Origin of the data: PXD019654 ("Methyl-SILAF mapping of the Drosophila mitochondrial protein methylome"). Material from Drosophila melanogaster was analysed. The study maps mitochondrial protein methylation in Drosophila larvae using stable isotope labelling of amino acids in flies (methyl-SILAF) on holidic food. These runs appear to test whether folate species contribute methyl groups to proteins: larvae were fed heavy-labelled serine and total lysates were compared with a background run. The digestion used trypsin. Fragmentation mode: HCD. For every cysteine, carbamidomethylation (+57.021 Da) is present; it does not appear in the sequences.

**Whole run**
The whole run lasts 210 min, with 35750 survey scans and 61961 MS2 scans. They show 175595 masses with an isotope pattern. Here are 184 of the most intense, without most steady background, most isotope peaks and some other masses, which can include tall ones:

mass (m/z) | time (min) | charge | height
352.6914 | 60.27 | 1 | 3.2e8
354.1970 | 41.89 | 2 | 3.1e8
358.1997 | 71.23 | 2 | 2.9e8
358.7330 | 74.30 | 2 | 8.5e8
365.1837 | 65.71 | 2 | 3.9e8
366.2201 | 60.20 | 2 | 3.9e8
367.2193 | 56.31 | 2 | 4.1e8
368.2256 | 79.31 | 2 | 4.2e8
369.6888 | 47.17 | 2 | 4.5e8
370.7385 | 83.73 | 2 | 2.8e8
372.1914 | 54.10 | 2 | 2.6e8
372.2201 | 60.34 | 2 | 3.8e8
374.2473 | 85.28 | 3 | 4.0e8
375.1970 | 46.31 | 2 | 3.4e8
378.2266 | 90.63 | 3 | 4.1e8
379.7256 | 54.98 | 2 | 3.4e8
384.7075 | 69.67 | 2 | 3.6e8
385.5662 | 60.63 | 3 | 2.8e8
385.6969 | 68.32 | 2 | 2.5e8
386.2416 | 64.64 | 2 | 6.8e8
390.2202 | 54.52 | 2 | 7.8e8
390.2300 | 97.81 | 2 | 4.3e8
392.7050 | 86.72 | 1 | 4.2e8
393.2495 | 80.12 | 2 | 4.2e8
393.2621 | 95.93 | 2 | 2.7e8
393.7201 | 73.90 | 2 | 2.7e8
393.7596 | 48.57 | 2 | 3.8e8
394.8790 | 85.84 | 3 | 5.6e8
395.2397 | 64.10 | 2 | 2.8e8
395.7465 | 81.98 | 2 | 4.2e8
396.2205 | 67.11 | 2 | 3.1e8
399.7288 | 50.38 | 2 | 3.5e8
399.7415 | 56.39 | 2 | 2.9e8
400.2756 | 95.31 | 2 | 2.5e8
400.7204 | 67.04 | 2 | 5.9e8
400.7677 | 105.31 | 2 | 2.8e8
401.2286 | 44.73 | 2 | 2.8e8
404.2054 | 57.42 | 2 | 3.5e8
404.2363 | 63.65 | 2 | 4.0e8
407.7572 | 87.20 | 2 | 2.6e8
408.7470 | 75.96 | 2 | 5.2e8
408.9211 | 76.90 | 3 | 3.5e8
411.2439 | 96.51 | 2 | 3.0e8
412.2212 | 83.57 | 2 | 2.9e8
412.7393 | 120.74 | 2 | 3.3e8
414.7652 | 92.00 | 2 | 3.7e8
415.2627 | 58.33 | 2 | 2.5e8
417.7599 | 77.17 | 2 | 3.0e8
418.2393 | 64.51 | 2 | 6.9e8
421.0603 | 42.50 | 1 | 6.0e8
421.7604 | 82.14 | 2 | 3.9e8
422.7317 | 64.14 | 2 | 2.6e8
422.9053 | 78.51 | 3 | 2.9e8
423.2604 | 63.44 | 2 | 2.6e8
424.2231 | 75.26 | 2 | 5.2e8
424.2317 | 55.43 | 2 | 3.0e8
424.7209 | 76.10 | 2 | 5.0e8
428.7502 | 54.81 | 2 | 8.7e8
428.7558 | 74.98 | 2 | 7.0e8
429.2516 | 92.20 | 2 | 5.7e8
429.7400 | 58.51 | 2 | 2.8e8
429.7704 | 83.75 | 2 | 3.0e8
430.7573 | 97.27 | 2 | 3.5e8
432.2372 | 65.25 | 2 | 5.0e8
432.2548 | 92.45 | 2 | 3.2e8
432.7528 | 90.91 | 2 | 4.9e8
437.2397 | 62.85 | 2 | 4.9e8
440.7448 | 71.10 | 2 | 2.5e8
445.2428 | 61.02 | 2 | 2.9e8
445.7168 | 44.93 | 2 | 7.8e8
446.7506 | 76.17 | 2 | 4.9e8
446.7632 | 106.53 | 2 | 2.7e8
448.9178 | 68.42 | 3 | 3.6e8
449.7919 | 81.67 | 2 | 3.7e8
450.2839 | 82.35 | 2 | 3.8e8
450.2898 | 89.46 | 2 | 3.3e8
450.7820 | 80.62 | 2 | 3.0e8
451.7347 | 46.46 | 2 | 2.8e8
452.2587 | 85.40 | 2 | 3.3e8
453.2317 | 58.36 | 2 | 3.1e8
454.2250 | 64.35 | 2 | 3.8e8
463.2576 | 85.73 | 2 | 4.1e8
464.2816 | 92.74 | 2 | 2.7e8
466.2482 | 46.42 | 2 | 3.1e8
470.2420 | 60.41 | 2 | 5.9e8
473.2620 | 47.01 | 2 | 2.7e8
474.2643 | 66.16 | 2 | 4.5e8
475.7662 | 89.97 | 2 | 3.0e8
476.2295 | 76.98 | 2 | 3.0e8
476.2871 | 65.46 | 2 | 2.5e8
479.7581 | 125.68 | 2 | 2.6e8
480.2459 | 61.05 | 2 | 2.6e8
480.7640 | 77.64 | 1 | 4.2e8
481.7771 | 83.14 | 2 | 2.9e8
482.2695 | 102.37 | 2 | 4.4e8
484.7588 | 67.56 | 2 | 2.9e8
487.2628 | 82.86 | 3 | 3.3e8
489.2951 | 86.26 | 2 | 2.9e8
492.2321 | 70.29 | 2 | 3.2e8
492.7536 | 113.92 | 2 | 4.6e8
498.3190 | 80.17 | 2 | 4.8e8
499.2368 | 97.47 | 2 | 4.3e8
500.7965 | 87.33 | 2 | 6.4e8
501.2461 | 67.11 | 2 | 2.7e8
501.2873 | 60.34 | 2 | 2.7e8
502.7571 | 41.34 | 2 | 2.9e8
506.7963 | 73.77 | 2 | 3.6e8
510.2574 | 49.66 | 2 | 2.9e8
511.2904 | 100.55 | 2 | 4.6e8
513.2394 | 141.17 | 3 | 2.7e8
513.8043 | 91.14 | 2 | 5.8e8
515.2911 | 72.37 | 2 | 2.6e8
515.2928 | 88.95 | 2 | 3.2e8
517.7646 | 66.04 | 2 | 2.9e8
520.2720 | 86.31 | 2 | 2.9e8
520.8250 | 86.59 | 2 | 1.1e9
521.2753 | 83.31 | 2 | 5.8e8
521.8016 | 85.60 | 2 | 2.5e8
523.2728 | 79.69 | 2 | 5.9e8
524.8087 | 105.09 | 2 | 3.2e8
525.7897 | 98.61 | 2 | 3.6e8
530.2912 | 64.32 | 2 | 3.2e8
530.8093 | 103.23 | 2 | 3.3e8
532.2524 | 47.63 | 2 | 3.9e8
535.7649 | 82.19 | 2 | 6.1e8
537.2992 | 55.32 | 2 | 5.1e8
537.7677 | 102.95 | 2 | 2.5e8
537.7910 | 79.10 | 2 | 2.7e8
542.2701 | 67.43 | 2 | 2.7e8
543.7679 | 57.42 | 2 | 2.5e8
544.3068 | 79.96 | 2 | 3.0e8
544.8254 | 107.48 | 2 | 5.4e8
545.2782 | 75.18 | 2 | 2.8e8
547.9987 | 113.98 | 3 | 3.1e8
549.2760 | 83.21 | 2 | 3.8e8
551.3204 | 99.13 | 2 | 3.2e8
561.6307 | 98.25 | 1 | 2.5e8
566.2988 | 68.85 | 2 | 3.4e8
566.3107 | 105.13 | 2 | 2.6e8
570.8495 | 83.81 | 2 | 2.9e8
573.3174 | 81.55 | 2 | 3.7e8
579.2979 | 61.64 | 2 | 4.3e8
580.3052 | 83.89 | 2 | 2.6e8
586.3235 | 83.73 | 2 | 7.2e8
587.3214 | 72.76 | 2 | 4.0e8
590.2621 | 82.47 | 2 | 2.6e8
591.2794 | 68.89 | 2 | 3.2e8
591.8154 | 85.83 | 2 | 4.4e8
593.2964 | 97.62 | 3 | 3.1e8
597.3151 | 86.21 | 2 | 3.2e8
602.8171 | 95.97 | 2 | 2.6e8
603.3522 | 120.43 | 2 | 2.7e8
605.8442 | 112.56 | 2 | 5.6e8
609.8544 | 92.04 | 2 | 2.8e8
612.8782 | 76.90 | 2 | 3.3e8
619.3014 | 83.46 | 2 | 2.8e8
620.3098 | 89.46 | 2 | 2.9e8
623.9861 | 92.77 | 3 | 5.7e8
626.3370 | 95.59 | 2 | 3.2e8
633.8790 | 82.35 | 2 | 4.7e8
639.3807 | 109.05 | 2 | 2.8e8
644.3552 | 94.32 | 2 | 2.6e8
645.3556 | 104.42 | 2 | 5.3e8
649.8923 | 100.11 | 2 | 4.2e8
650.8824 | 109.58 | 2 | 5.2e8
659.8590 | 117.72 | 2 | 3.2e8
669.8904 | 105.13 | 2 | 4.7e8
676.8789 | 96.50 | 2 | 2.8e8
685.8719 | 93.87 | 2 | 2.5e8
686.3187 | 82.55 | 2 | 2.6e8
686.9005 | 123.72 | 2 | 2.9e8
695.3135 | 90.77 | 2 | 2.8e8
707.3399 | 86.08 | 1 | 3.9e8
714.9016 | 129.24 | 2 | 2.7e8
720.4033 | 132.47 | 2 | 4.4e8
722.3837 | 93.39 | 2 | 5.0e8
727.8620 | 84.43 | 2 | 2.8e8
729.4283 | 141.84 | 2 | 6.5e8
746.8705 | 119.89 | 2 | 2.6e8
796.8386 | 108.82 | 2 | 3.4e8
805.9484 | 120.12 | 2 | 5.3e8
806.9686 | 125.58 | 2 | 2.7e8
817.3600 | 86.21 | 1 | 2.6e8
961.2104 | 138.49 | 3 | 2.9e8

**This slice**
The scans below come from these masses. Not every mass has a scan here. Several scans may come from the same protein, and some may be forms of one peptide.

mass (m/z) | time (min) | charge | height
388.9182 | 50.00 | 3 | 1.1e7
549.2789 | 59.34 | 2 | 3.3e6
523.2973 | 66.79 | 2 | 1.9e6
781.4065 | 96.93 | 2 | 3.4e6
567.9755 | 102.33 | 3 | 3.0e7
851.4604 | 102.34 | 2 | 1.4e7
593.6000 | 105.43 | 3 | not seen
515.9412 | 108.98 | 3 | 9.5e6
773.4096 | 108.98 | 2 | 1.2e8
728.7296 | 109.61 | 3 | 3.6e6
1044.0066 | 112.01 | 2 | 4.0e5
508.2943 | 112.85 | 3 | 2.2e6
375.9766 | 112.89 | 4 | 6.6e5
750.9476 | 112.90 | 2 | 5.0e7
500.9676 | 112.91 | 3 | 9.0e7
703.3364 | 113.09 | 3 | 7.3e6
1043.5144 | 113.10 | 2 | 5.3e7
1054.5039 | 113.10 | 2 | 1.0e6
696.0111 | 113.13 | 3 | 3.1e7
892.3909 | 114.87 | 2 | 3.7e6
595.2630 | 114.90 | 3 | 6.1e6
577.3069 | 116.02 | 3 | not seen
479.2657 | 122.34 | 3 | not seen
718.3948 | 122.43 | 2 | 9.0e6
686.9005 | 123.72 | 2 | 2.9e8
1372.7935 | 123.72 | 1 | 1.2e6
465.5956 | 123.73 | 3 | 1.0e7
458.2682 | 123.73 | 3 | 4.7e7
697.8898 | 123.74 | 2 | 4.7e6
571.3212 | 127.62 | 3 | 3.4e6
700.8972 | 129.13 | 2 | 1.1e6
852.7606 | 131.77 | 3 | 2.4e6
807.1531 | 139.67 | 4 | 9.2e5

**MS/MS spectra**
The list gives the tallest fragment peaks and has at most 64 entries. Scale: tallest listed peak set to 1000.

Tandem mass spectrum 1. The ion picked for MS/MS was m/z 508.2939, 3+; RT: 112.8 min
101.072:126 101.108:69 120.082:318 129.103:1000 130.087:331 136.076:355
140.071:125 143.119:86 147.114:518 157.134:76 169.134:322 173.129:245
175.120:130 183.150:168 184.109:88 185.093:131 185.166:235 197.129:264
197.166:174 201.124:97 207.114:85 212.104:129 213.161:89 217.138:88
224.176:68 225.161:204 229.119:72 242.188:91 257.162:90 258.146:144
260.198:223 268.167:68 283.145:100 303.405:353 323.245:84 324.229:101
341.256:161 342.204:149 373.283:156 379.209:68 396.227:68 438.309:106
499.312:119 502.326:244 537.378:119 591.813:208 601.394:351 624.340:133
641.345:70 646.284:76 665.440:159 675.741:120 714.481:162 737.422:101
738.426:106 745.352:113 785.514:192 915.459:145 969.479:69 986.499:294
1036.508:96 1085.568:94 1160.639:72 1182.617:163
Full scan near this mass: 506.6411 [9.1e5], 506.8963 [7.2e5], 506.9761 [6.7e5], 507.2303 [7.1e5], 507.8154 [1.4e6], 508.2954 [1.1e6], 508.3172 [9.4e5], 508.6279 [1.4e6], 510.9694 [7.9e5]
Ion assignments:
ion	m/z
y1 +K	147.114
y5	646.284
y6 +V	745.352
y8 +GL	915.459
y9 +A	986.499
y10 +V	1085.568
y11 +P	1182.617
y11^2	591.813
y12^2 +V	641.345
b2 +KL	242.188
b3 +V	341.256
b4 +P	438.309
b5 +V	537.378
b7 +AG	665.440
y1-H2O	129.103
y1-NH3	130.087
y2-H2O	257.162
y2-NH3	258.146
b2-H2O	224.176
b2-NH3	225.161
b3-H2O	323.245
b3-NH3	324.229
a1	101.108
int PVA	268.167
imm. Q	101.072
imm. F	120.082
Shortlist:
- KLVPVAGLVDSFQK with a sodium ion in place of a proton (+21.982 Da); the site is not settled: 0.90
From: ATP synthase subunit d, mitochondrial (ATPsynD, Q24251)

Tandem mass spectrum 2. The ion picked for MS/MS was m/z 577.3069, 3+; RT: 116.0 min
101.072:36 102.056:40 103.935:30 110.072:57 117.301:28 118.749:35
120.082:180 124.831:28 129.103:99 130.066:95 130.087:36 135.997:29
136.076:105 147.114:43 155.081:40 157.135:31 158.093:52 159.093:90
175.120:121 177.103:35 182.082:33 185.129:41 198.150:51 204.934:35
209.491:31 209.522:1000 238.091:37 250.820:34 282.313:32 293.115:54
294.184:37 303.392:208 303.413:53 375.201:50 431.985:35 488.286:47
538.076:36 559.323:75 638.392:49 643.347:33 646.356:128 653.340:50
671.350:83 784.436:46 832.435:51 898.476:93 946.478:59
Ion assignments:
ion	m/z
y1 +R	175.120
y3 +AE	375.201
y4 +L	488.286
y5 +A	559.323
y6 +S	646.356
y7 +W	832.435
y8 +N	946.478
b6	671.350
b7 +I	784.436
b8 +N	898.476
y1-NH3	158.093
b6-H2O	653.340
imm. Q	101.072
imm. E	102.056
imm. W	159.093
Shortlist:
- [+27.9949]-RIAQSSINWSALAER: 0.70
- RIAQS[+27.9949]SINWSALAER: 0.05
- RIAQSS[+27.9949]INWSALAER: 0.05
- something else: 0.20
Same sequence; the site is what is uncertain.
From: ATP synthase subunit d, mitochondrial (ATPsynD, Q24251), if the peptide is right

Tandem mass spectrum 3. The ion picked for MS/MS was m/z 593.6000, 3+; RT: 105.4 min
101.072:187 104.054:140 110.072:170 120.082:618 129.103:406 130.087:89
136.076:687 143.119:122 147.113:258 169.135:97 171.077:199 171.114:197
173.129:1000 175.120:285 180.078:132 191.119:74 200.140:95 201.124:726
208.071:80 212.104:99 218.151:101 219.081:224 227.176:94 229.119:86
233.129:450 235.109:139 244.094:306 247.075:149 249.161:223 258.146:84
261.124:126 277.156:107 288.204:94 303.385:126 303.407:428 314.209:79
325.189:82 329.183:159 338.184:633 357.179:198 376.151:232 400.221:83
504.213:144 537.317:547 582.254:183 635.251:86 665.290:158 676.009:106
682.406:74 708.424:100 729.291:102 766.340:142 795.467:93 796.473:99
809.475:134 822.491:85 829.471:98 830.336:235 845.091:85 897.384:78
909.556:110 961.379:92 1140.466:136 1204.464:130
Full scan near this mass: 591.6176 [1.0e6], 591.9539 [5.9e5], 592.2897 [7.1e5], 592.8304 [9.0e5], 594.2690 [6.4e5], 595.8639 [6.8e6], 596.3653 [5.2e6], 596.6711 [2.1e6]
Ion assignments:
ion	m/z
y1 +R	175.120
y2 +Y	338.184
y4 +ED	582.254
y5 +M[+15.9949]	729.291
y6 +T	830.336
y7 +M	961.379
y9 +DQ	1204.464
b2 +SL	201.124
b3 +L	314.209
y5-CH4SO	665.290
y6-CH4SO	766.340
y7-CH4SO	897.384
y9-CH4SO	1140.466
a2	173.129
int PYD	376.151
int PYDQ	504.213
int PYDQM	635.251
imm. Q	101.072
imm. M	104.054
imm. Y	136.076
Shortlist:
- SLLPYDQMTM[+15.9949]EDYR at M+1: 0.99
From: ATP synthase subunit d, mitochondrial (ATPsynD, Q24251)

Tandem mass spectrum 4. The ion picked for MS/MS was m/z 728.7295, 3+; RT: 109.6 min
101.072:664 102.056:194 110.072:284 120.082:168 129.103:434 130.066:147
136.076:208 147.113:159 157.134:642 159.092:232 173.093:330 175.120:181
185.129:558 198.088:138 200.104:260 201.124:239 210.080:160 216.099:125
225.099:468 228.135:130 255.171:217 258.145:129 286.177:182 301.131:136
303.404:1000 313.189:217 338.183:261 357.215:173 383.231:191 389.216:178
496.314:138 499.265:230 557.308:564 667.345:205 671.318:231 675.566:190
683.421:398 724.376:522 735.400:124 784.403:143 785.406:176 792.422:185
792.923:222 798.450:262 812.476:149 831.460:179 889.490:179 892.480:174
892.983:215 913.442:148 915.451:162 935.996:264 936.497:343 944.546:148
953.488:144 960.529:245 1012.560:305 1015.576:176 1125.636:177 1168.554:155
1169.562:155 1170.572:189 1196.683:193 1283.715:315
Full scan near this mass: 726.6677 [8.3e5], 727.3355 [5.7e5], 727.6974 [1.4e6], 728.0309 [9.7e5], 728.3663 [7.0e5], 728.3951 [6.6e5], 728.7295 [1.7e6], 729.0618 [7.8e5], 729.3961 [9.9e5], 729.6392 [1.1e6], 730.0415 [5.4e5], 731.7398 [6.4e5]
Ion assignments:
ion	m/z
y1 +K	147.113
y3 +NQ	389.216
y5 +PA	557.308
y7 +RV	812.476
y9 +AE	1012.560
y10 +L	1125.636
y11 +A	1196.683
y12 +S	1283.715
y13^2 +W	735.400
y14^2 +N	792.422
y16^2 +SI	892.480
y17^2 +S	935.996
b2 +IA	185.129
b3 +Q	313.189
y1-H2O	129.103
y2-NH3	258.145
a2	157.134
imm. Q	101.072
imm. E	102.056
imm. W	159.092
y14^2+i	792.923
y16^2+i	892.983
y17^2+i	936.497
Shortlist:
- IAQSSINWSALAERVPANQK at M+1: 0.99
From: ATP synthase subunit d, mitochondrial (ATPsynD, Q24251)

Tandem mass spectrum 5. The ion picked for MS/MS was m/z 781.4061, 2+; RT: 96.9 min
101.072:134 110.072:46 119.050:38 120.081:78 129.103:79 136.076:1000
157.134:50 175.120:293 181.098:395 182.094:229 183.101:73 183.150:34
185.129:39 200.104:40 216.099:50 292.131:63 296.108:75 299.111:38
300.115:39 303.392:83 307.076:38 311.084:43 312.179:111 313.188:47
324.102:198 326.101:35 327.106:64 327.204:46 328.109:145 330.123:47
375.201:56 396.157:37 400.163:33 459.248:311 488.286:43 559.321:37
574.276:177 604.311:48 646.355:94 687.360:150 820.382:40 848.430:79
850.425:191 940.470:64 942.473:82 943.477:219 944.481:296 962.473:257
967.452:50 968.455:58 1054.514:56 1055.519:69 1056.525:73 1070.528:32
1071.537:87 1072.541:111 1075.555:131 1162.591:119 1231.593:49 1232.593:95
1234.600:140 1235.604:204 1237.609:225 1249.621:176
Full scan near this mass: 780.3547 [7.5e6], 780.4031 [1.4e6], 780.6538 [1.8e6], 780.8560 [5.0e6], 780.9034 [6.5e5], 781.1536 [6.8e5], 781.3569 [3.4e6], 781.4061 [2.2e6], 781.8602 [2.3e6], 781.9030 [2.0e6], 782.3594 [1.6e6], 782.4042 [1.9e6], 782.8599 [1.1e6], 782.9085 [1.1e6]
Ion assignments:
ion	m/z
y1 +R	175.120
y3 +AE	375.201
y4 +L	488.286
y5 +A	559.321
y6 +S	646.355
y7 +W[+15.9949]	848.430
y8 +N	962.473
y9 +I	1075.555
y10 +S	1162.591
y11 +S	1249.621
b2 +IA	185.129
b3 +Q	313.188
y11-NH3	1232.593
b10-H2O	1056.525
a2	157.134
imm. Q	101.072
Shortlist:
- IAQSSINW[+15.9949]SALAER: 0.90
From: ATP synthase subunit d, mitochondrial (ATPsynD, Q24251)

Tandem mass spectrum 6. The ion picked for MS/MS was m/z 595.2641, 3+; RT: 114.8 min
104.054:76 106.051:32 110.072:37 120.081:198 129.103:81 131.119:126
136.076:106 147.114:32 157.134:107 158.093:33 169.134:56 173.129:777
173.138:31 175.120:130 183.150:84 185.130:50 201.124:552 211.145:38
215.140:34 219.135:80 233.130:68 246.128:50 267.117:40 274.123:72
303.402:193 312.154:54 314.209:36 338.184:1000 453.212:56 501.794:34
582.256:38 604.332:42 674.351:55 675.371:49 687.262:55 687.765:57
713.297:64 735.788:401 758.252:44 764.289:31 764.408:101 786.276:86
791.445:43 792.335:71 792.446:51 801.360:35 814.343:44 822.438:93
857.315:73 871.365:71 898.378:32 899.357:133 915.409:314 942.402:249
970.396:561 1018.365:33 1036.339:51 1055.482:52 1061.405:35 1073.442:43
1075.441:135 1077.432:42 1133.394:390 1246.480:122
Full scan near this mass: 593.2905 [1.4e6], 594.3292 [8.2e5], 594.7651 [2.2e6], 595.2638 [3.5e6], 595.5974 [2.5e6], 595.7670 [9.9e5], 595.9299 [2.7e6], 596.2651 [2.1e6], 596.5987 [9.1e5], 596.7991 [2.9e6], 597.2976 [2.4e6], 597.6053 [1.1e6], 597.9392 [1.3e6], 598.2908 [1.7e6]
Ion assignments:
ion	m/z
y1 +R	175.120
y2 +Y	338.184
y3 +D	453.212
y4 +E	582.256
y5 +M	713.297
y6 +T	814.343
y8 +QM	1073.442
y10^2 +YD[+21.9819]	687.262
y11^2 +P	735.788
y12^2 +L	792.335
b2 +SL	201.124
b3 +L	314.209
y1-NH3	158.093
a2	173.129
int LP-CO	183.150
int LP	211.145
imm. M	104.054
imm. Y	136.076
y10^2+i	687.765
Shortlist:
- SLLPYDQMTMEDYR plus a sodium ion in place of a proton (+21.982 Da), site not determined: 0.90
From: ATP synthase subunit d, mitochondrial (ATPsynD, Q24251)

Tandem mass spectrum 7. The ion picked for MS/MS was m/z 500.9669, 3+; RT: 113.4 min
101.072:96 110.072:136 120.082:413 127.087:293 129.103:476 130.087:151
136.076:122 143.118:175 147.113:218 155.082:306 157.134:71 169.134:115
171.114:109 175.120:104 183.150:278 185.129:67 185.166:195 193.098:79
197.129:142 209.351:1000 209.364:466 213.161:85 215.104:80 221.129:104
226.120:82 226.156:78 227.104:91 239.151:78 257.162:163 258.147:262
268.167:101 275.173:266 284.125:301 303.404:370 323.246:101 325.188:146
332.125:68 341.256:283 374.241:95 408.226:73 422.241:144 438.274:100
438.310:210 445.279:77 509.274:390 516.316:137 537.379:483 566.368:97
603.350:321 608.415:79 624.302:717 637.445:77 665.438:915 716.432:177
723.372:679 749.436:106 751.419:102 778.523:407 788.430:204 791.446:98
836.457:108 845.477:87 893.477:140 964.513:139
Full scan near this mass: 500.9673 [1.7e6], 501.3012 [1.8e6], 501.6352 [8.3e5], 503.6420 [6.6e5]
Relative to scan 1, this peptide measures about 21.98 Da lighter. The peaks in common include that scan's b3, b4, b5, b7 and y1. Moved by the same mass: that scan's y5 to 624.302, y6 to 723.372, y8 to 893.477, y9 to 964.513.
Ion assignments:
ion	m/z
y1 +K	147.113
y2 +Q	275.173
y3 +F	422.241
y4 +S	509.274
y5 +D	624.302
y6 +V	723.372
y7 +L	836.457
y8 +G	893.477
y9 +A	964.513
b3 +KLV	341.256
b4 +P	438.310
b5 +V	537.379
b6 +A	608.415
b7 +G	665.438
b8 +L	778.523
y1-H2O	129.103
y1-NH3	130.087
y2-H2O	257.162
y2-NH3	258.147
b3-H2O	323.246
a7	637.445
int VA-CO	143.118
int VP-CO	169.134
int VA	171.114
int LV-CO	185.166
int VP	197.129
int LV	213.161
int VD	215.104
int PVA	268.167
int PVAG	325.188
int PVAGL	438.274
imm. Q	101.072
imm. F	120.082
Shortlist:
- KLVPVAGLVDSFQK: 0.99
From: ATP synthase subunit d, mitochondrial (ATPsynD, Q24251)

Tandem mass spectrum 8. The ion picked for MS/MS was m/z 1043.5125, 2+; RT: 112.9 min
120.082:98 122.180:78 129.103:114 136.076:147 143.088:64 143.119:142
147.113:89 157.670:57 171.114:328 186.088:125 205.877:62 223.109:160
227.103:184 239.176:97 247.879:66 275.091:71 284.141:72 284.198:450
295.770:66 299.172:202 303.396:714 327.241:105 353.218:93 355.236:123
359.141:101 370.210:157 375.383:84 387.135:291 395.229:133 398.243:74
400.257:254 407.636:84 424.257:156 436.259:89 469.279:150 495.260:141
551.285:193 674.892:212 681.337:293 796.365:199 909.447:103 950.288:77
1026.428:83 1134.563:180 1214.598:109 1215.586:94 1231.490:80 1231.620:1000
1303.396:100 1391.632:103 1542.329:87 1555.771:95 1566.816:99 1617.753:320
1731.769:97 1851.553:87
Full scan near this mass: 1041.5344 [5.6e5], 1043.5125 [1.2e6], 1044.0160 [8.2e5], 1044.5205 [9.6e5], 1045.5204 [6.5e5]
Ion assignments:
ion	m/z
y1 +K	147.113
y4 +ANY	495.260
y5 +W	681.337
y6 +D	796.365
y7 +I	909.447
y9 +PQ	1134.563
y10 +P	1231.620
y13 +PEC	1617.753
b2 +AV	171.114
b3 +L	284.198
b4 +A	355.236
b5 +N	469.279
y1-H2O	129.103
y10-NH3	1214.598
a2	143.119
a4	327.241
int AN	186.088
int PE	227.103
int LAN	299.172
int PEC	387.135
int VLAN	398.243
int PPQI	436.259
int PPQID	551.285
imm. Y	136.076
Shortlist:
- AVLANPECPPQIDWANYK: 0.99
From: ATP synthase subunit d, mitochondrial (ATPsynD, Q24251)

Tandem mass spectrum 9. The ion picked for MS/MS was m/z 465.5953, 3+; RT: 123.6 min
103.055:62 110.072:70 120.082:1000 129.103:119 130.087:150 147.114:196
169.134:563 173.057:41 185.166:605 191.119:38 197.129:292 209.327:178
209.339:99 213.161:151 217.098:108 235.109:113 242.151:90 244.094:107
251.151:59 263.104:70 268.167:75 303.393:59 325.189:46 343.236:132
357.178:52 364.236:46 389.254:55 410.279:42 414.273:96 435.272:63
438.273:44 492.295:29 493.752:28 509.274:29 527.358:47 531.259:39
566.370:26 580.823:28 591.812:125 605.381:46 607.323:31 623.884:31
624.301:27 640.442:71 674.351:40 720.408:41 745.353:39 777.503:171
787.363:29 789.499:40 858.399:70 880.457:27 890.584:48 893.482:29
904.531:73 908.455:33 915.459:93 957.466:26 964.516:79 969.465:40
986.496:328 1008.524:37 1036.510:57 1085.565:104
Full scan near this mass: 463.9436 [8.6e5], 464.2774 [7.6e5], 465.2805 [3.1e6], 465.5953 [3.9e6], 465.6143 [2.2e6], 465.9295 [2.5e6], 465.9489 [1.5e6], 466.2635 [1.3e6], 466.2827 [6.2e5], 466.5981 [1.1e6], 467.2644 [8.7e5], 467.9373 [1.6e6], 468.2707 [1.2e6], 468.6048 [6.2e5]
Compared with scan 1, the neutral mass is about 128.10 Da lighter. Recurring here: scan 1's y1, y6, y8, y9, y10 and y11^2. Shifted by that mass: scan 1's b3 to 213.161 (b2 here).
Ion assignments:
ion	m/z
y1 +K	147.114
y4 +SFQ	509.274
y6 +VD[+21.9819]	745.353
y8 +GL	915.459
y9 +A	986.496
y9^2	493.752
y10 +V	1085.565
y11^2 +P	591.812
b2 +LV	213.161
y1-H2O	129.103
y1-NH3	130.087
y9-NH3	969.465
a2	185.166
int VP-CO	169.134
int VP	197.129
int SF-H2O	217.098
int SF	235.109
int AGL	242.151
int PVA	268.167
int PVAG	325.189
int PVAGL	438.273
imm. F	120.082
Shortlist:
- LVPVAGLVDSFQK with a sodium ion in place of a proton (+21.982 Da) (unlocalised): 0.90
From: ATP synthase subunit d, mitochondrial (ATPsynD, Q24251)

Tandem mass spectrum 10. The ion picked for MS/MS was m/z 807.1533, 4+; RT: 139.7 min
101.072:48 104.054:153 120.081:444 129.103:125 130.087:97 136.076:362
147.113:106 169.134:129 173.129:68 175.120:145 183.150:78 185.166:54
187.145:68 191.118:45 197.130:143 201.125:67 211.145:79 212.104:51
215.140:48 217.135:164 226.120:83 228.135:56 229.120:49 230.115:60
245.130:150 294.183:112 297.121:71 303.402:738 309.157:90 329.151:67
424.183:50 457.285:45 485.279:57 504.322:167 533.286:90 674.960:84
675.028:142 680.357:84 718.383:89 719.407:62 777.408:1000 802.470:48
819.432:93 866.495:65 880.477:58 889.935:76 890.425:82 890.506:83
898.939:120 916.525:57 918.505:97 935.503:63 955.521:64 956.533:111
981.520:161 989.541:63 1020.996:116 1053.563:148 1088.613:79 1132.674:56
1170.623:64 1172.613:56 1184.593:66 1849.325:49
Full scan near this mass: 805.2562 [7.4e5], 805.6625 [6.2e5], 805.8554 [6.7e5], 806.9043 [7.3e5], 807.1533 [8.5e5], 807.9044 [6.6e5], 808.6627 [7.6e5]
Ion assignments:
ion	m/z
y1 +R	175.120
y5	533.286
y6 +F	680.357
y7 +P	777.408
y8 +L	890.506
y9 +Y	1053.563
y10 +M	1184.593
b16^2	898.939
b18^2 +PF	1020.996
b16-H2O^2	889.935
b16-NH3^2	890.425
imm. M	104.054
imm. F	120.081
imm. Y	136.076
Shortlist:
- WLRDESNSHLVGETATPFMYLPFGFGPR at M+1: 0.90
From: Probable cytochrome P450 12e1, mitochondrial (Cyp12e1, Q9VGZ0)

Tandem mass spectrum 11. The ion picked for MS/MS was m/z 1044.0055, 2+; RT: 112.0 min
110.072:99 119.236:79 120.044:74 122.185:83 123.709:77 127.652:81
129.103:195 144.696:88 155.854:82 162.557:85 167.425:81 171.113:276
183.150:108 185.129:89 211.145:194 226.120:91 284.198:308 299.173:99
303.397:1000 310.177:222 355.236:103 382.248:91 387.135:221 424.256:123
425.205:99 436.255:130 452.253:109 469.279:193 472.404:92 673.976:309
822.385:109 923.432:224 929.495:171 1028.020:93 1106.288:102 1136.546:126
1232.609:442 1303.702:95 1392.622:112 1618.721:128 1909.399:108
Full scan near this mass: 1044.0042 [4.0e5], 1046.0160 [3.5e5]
Relative to scan 8, the neutral mass is about 0.99 Da heavier. Shared peaks include scan 8's b2, b3, b4 and b5. Shifted by that mass: scan 8's y10 to 1232.609, y13 to 1618.721.
Ion assignments:
ion	m/z
y2 +YK	310.177
y3 +N[+0.9840]	425.205
y10	1232.609
y11 +C	1392.622
y13 +PE	1618.721
b2 +AV	171.113
b3 +L	284.198
b4 +A	355.236
b5 +N	469.279
y1-H2O	129.103
b5-NH3	452.253
int LAN	299.173
int PEC	387.135
int PPQI	436.255
Shortlist:
- AVLANPECPPQIDWAN[+0.9840]YK: 0.90
From: ATP synthase subunit d, mitochondrial (ATPsynD, Q24251)

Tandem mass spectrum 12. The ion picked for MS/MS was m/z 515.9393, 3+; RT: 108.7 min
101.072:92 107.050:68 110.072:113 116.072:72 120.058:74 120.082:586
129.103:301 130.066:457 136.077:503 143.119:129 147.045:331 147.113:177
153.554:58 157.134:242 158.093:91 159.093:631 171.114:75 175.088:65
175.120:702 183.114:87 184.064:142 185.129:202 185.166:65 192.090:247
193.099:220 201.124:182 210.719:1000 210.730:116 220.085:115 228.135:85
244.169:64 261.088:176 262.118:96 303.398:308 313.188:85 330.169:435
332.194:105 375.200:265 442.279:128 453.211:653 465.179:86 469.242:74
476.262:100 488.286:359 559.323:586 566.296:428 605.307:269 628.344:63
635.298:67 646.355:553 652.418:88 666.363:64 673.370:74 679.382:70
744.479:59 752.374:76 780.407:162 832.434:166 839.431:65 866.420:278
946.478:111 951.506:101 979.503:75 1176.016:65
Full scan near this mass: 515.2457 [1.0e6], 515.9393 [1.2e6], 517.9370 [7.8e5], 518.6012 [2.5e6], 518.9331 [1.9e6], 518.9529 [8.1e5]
Against scan 5, this peptide measures about 16.00 Da lighter. The peaks in common include scan 5's b2, b3, y1, y3, y4, y5 and y6. Moved by the same mass: scan 5's y7 to 832.434, y8 to 946.478.
Ion assignments:
ion	m/z
y1 +R	175.120
y3 +AE	375.200
y4 +L	488.286
y5 +A	559.323
y6 +S	646.355
y7 +W	832.434
y8 +N	946.478
b2 +IA	185.129
b3 +Q	313.188
y1-NH3	158.093
y6-H2O	628.344
b5-H2O	469.242
a2	157.134
imm. Q	101.072
imm. W	159.093
Shortlist:
- IAQSSINWSALAER: 0.99
From: ATP synthase subunit d, mitochondrial (ATPsynD, Q24251)

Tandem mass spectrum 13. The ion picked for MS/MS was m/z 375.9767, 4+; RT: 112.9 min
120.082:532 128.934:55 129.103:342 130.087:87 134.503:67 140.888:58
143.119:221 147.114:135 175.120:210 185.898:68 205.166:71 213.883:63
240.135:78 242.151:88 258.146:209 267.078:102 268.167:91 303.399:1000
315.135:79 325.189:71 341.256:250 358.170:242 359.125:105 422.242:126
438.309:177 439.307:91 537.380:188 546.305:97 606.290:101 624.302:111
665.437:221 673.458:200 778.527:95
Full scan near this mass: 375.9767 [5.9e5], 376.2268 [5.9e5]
The same neutral mass as scan 7, at another charge. Shared peaks include scan 7's b3, b4, b5, b7, b8, y1, y3 and y5.
Ion assignments:
ion	m/z
y1 +K	147.114
y3 +FQ	422.242
y5 +DS	624.302
b3 +KLV	341.256
b4 +P	438.309
b5 +V	537.380
b7 +AG	665.437
b8 +L	778.527
y1-H2O	129.103
y1-NH3	130.087
y2-NH3	258.146
y5-H2O	606.290
int AGL	242.151
int PVA	268.167
int PVAG	325.189
imm. F	120.082
Shortlist:
- KLVPVAGLVDSFQK: 0.99
From: ATP synthase subunit d, mitochondrial (ATPsynD, Q24251)

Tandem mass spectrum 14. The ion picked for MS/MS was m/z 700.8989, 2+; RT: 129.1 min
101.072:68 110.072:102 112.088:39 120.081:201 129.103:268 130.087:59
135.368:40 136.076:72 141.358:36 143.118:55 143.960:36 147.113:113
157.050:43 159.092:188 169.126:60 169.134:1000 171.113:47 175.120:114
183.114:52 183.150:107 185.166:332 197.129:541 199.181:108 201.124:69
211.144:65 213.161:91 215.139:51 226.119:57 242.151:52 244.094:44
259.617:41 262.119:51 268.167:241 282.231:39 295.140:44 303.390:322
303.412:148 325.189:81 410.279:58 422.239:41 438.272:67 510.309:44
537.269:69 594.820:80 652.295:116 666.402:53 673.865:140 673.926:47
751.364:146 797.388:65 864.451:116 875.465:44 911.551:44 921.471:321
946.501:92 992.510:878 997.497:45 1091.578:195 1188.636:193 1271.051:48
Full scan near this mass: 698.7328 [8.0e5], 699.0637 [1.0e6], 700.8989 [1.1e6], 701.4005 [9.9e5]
Against scan 9, the neutral mass is about 6.02 Da heavier. Recurring here: that scan's b2 and y1. Shifted by that mass, divided by the ion's charge: that scan's y6 to 751.364, y8 to 921.471, y9 to 992.510, y10 to 1091.578, y11^2 to 594.820.
Ion assignments:
ion	m/z
y1 +K	147.113
y3 +FQ	422.239
y4 +S[+27.9949]	537.269
y5 +D	652.295
y6 +V	751.364
y7 +L	864.451
y8 +G	921.471
y9 +A	992.510
y10 +V	1091.578
y11 +P	1188.636
y11^2	594.820
b2 +LV	213.161
y1-H2O	129.103
y1-NH3	130.087
a2	185.166
int AGL	242.151
int PVA	268.167
int PVAG	325.189
int PVAGL	438.272
imm. Q	101.072
imm. F	120.081
Shortlist:
- LVPVAGLVDS[+27.9949]FQK: 0.90
From: ATP synthase subunit d, mitochondrial (ATPsynD, Q24251)

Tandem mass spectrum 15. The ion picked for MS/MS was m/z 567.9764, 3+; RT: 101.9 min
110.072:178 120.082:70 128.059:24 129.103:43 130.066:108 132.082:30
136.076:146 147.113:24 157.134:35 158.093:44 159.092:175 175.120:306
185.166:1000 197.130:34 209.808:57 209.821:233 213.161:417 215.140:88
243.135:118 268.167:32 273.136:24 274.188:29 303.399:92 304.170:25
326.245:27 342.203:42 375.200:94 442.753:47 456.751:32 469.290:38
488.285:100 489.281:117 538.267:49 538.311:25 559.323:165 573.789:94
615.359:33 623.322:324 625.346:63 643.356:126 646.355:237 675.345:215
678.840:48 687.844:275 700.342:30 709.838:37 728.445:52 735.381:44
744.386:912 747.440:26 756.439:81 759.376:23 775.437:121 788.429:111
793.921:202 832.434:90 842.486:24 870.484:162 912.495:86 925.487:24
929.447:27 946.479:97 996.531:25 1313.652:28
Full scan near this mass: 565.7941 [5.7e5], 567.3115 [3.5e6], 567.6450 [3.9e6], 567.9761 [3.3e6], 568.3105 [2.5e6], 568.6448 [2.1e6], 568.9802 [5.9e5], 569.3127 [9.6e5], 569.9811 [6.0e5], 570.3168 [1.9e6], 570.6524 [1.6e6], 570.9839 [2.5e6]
Compared with scan 12, this peptide measures about 156.11 Da heavier. Recurring here: scan 12's y1, y3, y4, y5, y6, y7 and y8. Shifted by that mass: that scan's b3 to 469.290 (b4 here).
Ion assignments:
ion	m/z
y1 +R	175.120
y3 +AE	375.200
y4 +L	488.285
y5 +A	559.323
y6 +S	646.355
y7 +W	832.434
y8 +N	946.479
b4	469.290
b6 +SS	643.356
b7 +I	756.439
b8 +N	870.484
y1-NH3	158.093
y8-NH3	929.447
b5-H2O	538.311
b6-H2O	625.346
a6	615.359
a7	728.445
a8	842.486
imm. W	159.092
Shortlist:
- RIAQSSINWSALAER: 0.99
From: ATP synthase subunit d, mitochondrial (ATPsynD, Q24251)

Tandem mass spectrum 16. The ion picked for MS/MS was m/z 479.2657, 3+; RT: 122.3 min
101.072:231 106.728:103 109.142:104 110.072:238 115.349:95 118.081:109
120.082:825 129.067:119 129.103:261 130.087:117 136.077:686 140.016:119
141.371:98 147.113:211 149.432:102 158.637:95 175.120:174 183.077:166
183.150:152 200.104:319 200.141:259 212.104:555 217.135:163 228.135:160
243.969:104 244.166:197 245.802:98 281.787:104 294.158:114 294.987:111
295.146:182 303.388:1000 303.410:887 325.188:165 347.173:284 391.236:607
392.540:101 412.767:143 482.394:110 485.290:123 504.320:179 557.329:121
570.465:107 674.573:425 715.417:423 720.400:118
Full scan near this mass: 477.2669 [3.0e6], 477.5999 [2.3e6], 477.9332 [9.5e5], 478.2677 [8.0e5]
Ion assignments:
ion	m/z
y1 +K	147.113
y3 +PF	391.236
y4 +I	504.320
y6 +PN	715.417
b2 +AQ	200.104
b3 +F	347.173
y1-H2O	129.103
y1-NH3	130.087
b2-NH3	183.077
int VQP	325.188
imm. Q	101.072
imm. F	120.082
Shortlist:
- AQFFVQPNIPFK: 0.99
From: Probable cytochrome P450 12e1, mitochondrial (Cyp12e1, Q9VGZ0)

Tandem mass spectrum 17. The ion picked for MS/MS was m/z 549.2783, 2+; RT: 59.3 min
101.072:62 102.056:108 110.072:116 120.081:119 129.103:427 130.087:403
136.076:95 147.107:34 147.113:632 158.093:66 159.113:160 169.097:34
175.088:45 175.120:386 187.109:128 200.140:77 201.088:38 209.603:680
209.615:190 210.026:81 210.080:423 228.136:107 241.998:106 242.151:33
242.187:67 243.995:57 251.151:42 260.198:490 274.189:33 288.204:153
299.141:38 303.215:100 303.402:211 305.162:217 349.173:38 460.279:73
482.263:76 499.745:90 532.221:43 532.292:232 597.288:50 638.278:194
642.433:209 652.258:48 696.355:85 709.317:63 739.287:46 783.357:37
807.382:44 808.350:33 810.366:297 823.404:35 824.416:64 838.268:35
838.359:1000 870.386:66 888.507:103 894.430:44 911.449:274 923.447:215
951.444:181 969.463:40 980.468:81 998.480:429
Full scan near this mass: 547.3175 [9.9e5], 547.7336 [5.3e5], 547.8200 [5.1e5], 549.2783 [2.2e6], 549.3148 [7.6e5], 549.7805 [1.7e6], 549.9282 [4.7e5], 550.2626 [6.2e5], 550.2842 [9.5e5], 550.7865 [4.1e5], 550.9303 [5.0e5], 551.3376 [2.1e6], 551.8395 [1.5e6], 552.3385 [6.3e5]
Ion assignments:
ion	m/z
y1 +K	147.113
y2 +I	260.198
y4 +AE	460.279
y5 +D[+21.9819]	597.288
y6 +V	696.355
y7 +Q	824.416
y8 +S	911.449
y9 +S	998.480
y9^2	499.745
b2 +VS	187.109
b6	638.278
b7 +A	709.317
b8 +E	838.359
b9 +I	951.444
y1-H2O	129.103
y1-NH3	130.087
y2-H2O	242.187
y7-NH3	807.382
y8-NH3	894.430
y9-H2O	980.468
b2-H2O	169.097
a2	159.113
a8	810.366
a9	923.447
int QV-CO	200.140
int AE	201.088
int QV	228.136
imm. Q	101.072
imm. E	102.056
Shortlist:
- VSSQVDAEIK with a sodium ion in place of a proton (+21.982 Da) (unlocalised): 0.90
From: ATP synthase subunit d, mitochondrial (ATPsynD, Q24251)

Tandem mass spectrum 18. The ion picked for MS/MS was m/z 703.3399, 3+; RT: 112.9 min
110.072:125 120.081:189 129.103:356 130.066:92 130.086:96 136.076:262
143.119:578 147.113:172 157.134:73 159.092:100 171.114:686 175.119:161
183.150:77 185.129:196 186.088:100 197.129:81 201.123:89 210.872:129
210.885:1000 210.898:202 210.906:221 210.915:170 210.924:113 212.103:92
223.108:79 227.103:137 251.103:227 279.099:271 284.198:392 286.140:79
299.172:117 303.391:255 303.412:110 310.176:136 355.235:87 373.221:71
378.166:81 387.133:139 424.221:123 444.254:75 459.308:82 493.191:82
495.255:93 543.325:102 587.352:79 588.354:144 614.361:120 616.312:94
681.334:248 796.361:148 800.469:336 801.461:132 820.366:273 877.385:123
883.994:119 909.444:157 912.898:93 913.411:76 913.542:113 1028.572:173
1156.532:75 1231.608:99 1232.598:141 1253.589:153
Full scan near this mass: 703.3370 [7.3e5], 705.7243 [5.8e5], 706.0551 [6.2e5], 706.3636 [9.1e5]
Relative to scan 8, the neutral mass is about 21.99 Da heavier. Recurring here: that scan's b3, b4, y1, y4, y5, y6, y7 and y10.
Ion assignments:
ion	m/z
y1 +K	147.113
y2 +Y	310.176
y3 +N	424.221
y4 +A	495.255
y5 +W	681.334
y6 +D	796.361
y7 +I	909.444
y10 +PPQ	1231.608
y10^2	616.312
y13^2 +PE[+21.9819]C	820.366
y15^2 +AN	912.898
b2 +AV	171.114
b3 +L	284.198
b4 +A	355.235
b8	877.385
y1-H2O	129.103
y1-NH3	130.086
a2	143.119
int LAN	299.172
imm. Y	136.076
imm. W	159.092
Shortlist:
- AVLANPECPPQIDWANYK, carrying a sodium ion in place of a proton (+21.982 Da) at an undetermined site: 0.90
From: ATP synthase subunit d, mitochondrial (ATPsynD, Q24251)

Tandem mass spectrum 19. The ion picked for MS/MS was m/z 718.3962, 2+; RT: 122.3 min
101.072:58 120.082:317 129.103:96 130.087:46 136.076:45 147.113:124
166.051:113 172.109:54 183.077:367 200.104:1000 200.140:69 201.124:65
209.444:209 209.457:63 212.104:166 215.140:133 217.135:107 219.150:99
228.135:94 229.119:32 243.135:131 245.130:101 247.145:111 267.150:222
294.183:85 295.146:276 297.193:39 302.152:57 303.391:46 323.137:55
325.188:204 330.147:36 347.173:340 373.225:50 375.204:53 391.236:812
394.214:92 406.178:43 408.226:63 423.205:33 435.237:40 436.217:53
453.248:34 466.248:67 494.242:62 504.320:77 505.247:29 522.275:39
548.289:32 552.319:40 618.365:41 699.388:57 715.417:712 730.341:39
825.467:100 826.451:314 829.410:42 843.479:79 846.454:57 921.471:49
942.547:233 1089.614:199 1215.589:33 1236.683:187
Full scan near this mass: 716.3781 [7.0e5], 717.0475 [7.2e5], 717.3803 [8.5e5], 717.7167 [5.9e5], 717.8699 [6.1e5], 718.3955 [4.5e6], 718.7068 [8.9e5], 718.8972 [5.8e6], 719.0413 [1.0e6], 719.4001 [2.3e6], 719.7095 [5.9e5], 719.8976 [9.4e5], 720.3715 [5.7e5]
The same neutral mass as scan 16, in a different charge state and at about the same time. Recurring here: that scan's b2, b3, y1, y3, y4 and y6.
Ion assignments:
ion	m/z
y1 +K	147.113
y2 +F	294.183
y3 +P	391.236
y4 +I	504.320
y5 +N	618.365
y6 +P	715.417
y7 +Q	843.479
y8 +V	942.547
y9 +F	1089.614
y10 +F	1236.683
b2 +AQ	200.104
b3 +F	347.173
b4 +F	494.242
y1-H2O	129.103
y1-NH3	130.087
y3-H2O	373.225
y7-NH3	826.451
b2-NH3	183.077
b3-NH3	330.147
a2	172.109
a4	466.248
int VQ-CO	200.140
int PN	212.104
int PF-CO	217.135
int FV-CO	219.150
int VQ	228.135
int PF	245.130
int FV	247.145
int FF-CO	267.150
int FF	295.146
int VQP	325.188
int FVQ	375.204
int FFV	394.214
int QFF	423.205
int QPNI	453.248
int QFFV	522.275
imm. Q	101.072
imm. F	120.082
Shortlist:
- AQFFVQPNIPFK: 0.99
From: Probable cytochrome P450 12e1, mitochondrial (Cyp12e1, Q9VGZ0)

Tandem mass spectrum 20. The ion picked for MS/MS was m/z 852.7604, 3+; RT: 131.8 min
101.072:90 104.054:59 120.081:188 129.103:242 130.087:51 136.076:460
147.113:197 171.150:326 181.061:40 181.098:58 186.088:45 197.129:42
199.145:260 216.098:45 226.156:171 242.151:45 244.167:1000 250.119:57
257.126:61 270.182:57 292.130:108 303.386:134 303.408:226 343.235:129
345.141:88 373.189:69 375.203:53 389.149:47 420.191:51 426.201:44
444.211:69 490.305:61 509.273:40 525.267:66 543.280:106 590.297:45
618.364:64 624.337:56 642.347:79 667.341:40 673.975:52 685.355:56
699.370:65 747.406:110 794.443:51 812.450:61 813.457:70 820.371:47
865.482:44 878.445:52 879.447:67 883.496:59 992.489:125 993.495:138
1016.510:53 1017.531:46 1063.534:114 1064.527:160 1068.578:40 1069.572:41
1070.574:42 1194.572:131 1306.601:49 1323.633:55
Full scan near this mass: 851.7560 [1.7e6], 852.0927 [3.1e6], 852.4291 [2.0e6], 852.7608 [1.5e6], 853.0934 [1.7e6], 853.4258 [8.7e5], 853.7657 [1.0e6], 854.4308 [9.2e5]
Ion assignments:
ion	m/z
y1 +K	147.113
y2 +P	244.167
y3 +V	343.235
y4 +F	490.305
y5 +Q	618.364
y6 +E	747.406
y7 +M	878.445
y8 +N	992.489
y9 +A	1063.534
y10 +M	1194.572
b2 +VV	199.145
b3 +A	270.182
b6 +GTD	543.280
b7 +V	642.347
b8 +G	699.370
b9 +I	812.450
b10 +A	883.496
b12 +AN	1068.578
y1-H2O	129.103
y1-NH3	130.087
y2-H2O	226.156
b6-H2O	525.267
b7-H2O	624.337
b9-H2O	794.443
b10-H2O	865.482
a2	171.150
int AN	186.088
int VP	197.129
int GIA	242.151
int AAN	257.126
int YQ	292.130
int AGTD	345.141
int QFV	375.203
int MEQ	389.149
int AANY	420.191
imm. Q	101.072
imm. M	104.054
imm. F	120.081
imm. Y	136.076
b9+i	813.457
y7+i	879.447
y8+i	993.495
b12+i	1069.572
b12+2i	1070.574
Shortlist:
- VVAGTDVGIAANYQMANMEQFVPK at M+3: 0.85
- VVAGTDVGIAAN[+0.9840]YQMANMEQFVPK at M+2: 0.05
The 1 Da shift has two readings: isotope or deamidation.
From: Probable cytochrome P450 12e1, mitochondrial (Cyp12e1, Q9VGZ0)

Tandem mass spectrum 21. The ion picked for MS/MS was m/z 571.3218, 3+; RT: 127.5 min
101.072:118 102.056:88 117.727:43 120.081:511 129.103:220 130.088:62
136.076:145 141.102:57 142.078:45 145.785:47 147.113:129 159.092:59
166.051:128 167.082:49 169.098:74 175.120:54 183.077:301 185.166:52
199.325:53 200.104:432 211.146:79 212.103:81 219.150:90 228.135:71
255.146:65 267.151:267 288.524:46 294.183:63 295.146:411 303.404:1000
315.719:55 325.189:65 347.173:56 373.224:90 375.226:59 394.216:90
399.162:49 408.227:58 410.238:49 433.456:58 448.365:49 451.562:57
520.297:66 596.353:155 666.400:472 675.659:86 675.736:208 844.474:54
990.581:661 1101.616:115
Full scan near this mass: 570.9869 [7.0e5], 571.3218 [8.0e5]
Ion assignments:
ion	m/z
y1 +K	147.113
y2 +F	294.183
y5 +PFK	666.400
y8 +PNI	990.581
b2 +AQ	200.104
b3 +F	347.173
y1-H2O	129.103
y1-NH3	130.088
y5-NH3^2	325.189
y9-NH3	1101.616
b2-NH3	183.077
int PFK	373.224
int FFV	394.216
int PFKF	520.297
imm. Q	101.072
imm. F	120.081
Shortlist:
- AQFFVQPNIPFKFK at M+1: 0.90
From: Probable cytochrome P450 12e1, mitochondrial (Cyp12e1, Q9VGZ0)

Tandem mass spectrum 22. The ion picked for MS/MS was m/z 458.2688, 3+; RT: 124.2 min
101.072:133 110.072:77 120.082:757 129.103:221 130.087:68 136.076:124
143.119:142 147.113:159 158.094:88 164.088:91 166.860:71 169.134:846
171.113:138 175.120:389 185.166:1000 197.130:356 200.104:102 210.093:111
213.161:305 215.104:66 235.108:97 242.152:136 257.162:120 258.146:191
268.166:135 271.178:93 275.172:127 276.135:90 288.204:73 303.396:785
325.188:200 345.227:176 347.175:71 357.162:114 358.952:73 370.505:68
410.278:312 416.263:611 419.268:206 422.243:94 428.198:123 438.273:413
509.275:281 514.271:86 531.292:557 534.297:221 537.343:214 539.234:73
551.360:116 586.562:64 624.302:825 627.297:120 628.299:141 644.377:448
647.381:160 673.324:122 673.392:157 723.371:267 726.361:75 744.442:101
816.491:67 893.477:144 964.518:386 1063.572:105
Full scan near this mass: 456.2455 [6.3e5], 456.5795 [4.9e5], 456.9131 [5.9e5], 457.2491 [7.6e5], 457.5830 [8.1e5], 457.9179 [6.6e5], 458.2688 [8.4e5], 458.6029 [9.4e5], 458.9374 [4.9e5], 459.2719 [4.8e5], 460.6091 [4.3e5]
Against scan 9, the neutral mass is about 21.98 Da lighter. The peaks in common include scan 9's b2, y1 and y4. Moved by the same mass: scan 9's y6 to 723.371, y8 to 893.477, y9 to 964.518, y10 to 1063.572.
Ion assignments:
ion	m/z
y1 +K	147.113
y2 +Q	275.172
y3 +F	422.243
y4 +S	509.275
y5 +D	624.302
y6 +V	723.371
y8 +GL	893.477
y9 +A	964.518
y10 +V	1063.572
b2 +LV	213.161
b6	537.343
y1-H2O	129.103
y1-NH3	130.087
y2-H2O	257.162
y2-NH3	258.146
a2	185.166
int AGL	242.152
int PVA	268.166
int PVAG	325.188
int PVAGL	438.273
imm. Q	101.072
imm. F	120.082
Shortlist:
- LVPVAGLVDSFQK: 0.99
From: ATP synthase subunit d, mitochondrial (ATPsynD, Q24251)

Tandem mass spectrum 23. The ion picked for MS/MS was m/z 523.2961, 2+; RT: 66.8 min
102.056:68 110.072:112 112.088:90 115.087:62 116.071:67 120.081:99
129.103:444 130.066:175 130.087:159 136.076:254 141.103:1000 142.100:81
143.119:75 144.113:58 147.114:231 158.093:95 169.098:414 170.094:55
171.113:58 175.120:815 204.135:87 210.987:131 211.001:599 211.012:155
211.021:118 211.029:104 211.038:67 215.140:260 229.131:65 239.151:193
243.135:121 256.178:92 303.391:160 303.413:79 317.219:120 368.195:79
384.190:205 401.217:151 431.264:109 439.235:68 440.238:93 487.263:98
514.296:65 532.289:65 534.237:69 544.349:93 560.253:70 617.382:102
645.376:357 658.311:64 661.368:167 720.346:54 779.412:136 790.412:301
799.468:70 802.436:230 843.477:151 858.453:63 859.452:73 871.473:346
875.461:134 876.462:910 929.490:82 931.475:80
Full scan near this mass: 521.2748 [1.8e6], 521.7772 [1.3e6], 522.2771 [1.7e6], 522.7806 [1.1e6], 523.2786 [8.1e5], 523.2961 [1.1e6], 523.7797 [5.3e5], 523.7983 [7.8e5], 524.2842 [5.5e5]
Ion assignments:
ion	m/z
y1 +R	175.120
y3 +PE	401.217
y4 +I	514.296
y5 +F	661.368
y6 +E	790.412
b2 +VR	256.178
b4 +EF	532.289
b5 +I	645.376
b7 +PE	871.473
y1-NH3	158.093
y3-NH3	384.190
y7-NH3	929.490
b2-NH3	239.151
b3-NH3	368.195
a5	617.382
a7	843.477
imm. E	102.056
imm. R-NH3	112.088
imm. F	120.081
Shortlist:
- VREFIPER: 0.99
From: Probable cytochrome P450 12e1, mitochondrial (Cyp12e1, Q9VGZ0)

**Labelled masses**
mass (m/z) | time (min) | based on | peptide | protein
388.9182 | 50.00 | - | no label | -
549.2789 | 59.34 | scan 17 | VSSQVDAEIK plus a sodium ion in place of a proton (+21.982 Da), site not determined | ATPsynD
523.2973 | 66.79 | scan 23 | VREFIPER | Cyp12e1
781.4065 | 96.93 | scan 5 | IAQSSINW[+15.9949]SALAER | ATPsynD
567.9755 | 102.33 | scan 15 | RIAQSSINWSALAER | ATPsynD
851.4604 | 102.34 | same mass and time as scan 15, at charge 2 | RIAQSSINWSALAER | ATPsynD
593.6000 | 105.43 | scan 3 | SLLPYDQMTM[+15.9949]EDYR at M+1 | ATPsynD
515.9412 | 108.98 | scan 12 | IAQSSINWSALAER | ATPsynD
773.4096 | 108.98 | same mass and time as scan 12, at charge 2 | IAQSSINWSALAER | ATPsynD
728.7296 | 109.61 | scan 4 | IAQSSINWSALAERVPANQK at M+1 | ATPsynD
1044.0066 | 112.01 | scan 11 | AVLANPECPPQIDWAN[+0.9840]YK | ATPsynD
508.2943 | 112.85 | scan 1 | KLVPVAGLVDSFQK, carrying a sodium ion in place of a proton (+21.982 Da) at an undetermined site | ATPsynD
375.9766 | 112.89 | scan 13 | KLVPVAGLVDSFQK | ATPsynD
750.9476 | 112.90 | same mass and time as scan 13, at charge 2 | KLVPVAGLVDSFQK | ATPsynD
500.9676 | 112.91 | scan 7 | KLVPVAGLVDSFQK | ATPsynD
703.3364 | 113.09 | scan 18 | AVLANPECPPQIDWANYK + a sodium ion in place of a proton (+21.982 Da) (site open) | ATPsynD
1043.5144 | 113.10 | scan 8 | AVLANPECPPQIDWANYK | ATPsynD
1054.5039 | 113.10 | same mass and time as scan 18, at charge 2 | AVLANPECPPQIDWANYK plus a sodium ion in place of a proton (+21.982 Da), site not determined | ATPsynD
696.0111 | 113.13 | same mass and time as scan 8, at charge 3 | AVLANPECPPQIDWANYK | ATPsynD
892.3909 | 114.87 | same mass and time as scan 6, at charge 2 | SLLPYDQMTMEDYR with a sodium ion in place of a proton (+21.982 Da) (unlocalised) | ATPsynD
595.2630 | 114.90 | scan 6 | SLLPYDQMTMEDYR and a sodium ion in place of a proton (+21.982 Da), position not fixed by the fragments | ATPsynD
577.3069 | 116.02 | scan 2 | [+27.9949]-RIAQSSINWSALAER (uncertain) | ATPsynD, if the peptide is right
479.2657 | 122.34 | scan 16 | AQFFVQPNIPFK | Cyp12e1
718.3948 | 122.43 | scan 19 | AQFFVQPNIPFK | Cyp12e1
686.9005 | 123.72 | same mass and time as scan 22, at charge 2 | LVPVAGLVDSFQK | ATPsynD
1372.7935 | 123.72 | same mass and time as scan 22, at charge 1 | LVPVAGLVDSFQK | ATPsynD
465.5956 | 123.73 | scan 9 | LVPVAGLVDSFQK + a sodium ion in place of a proton (+21.982 Da) (site open) | ATPsynD
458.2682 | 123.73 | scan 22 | LVPVAGLVDSFQK | ATPsynD
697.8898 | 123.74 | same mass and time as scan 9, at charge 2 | LVPVAGLVDSFQK plus a sodium ion in place of a proton (+21.982 Da), site not determined | ATPsynD
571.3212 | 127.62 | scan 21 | AQFFVQPNIPFKFK at M+1 | Cyp12e1
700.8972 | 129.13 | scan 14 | LVPVAGLVDS[+27.9949]FQK | ATPsynD
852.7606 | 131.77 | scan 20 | VVAGTDVGIAANYQMANMEQFVPK at M+3 | Cyp12e1
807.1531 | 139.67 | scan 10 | WLRDESNSHLVGETATPFMYLPFGFGPR at M+1 | Cyp12e1

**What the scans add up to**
- Scans 1, 3, 4, 5, 6, 7, 8, 9, 11, 12, 13, 14, 15, 17, 18 and 22: 8 peptides of ATP synthase subunit d, mitochondrial (ATPsynD, Q24251). These scans cover residues 5-25, 41-72, 86-95 and 124-137 of its 178 residues. Scan 2 may belong here too.
- Scans 10, 16, 19, 20, 21 and 23: 5 peptides of Probable cytochrome P450 12e1, mitochondrial (Cyp12e1, Q9VGZ0). These scans cover residues 407-466 and 503-516 of its 522 residues.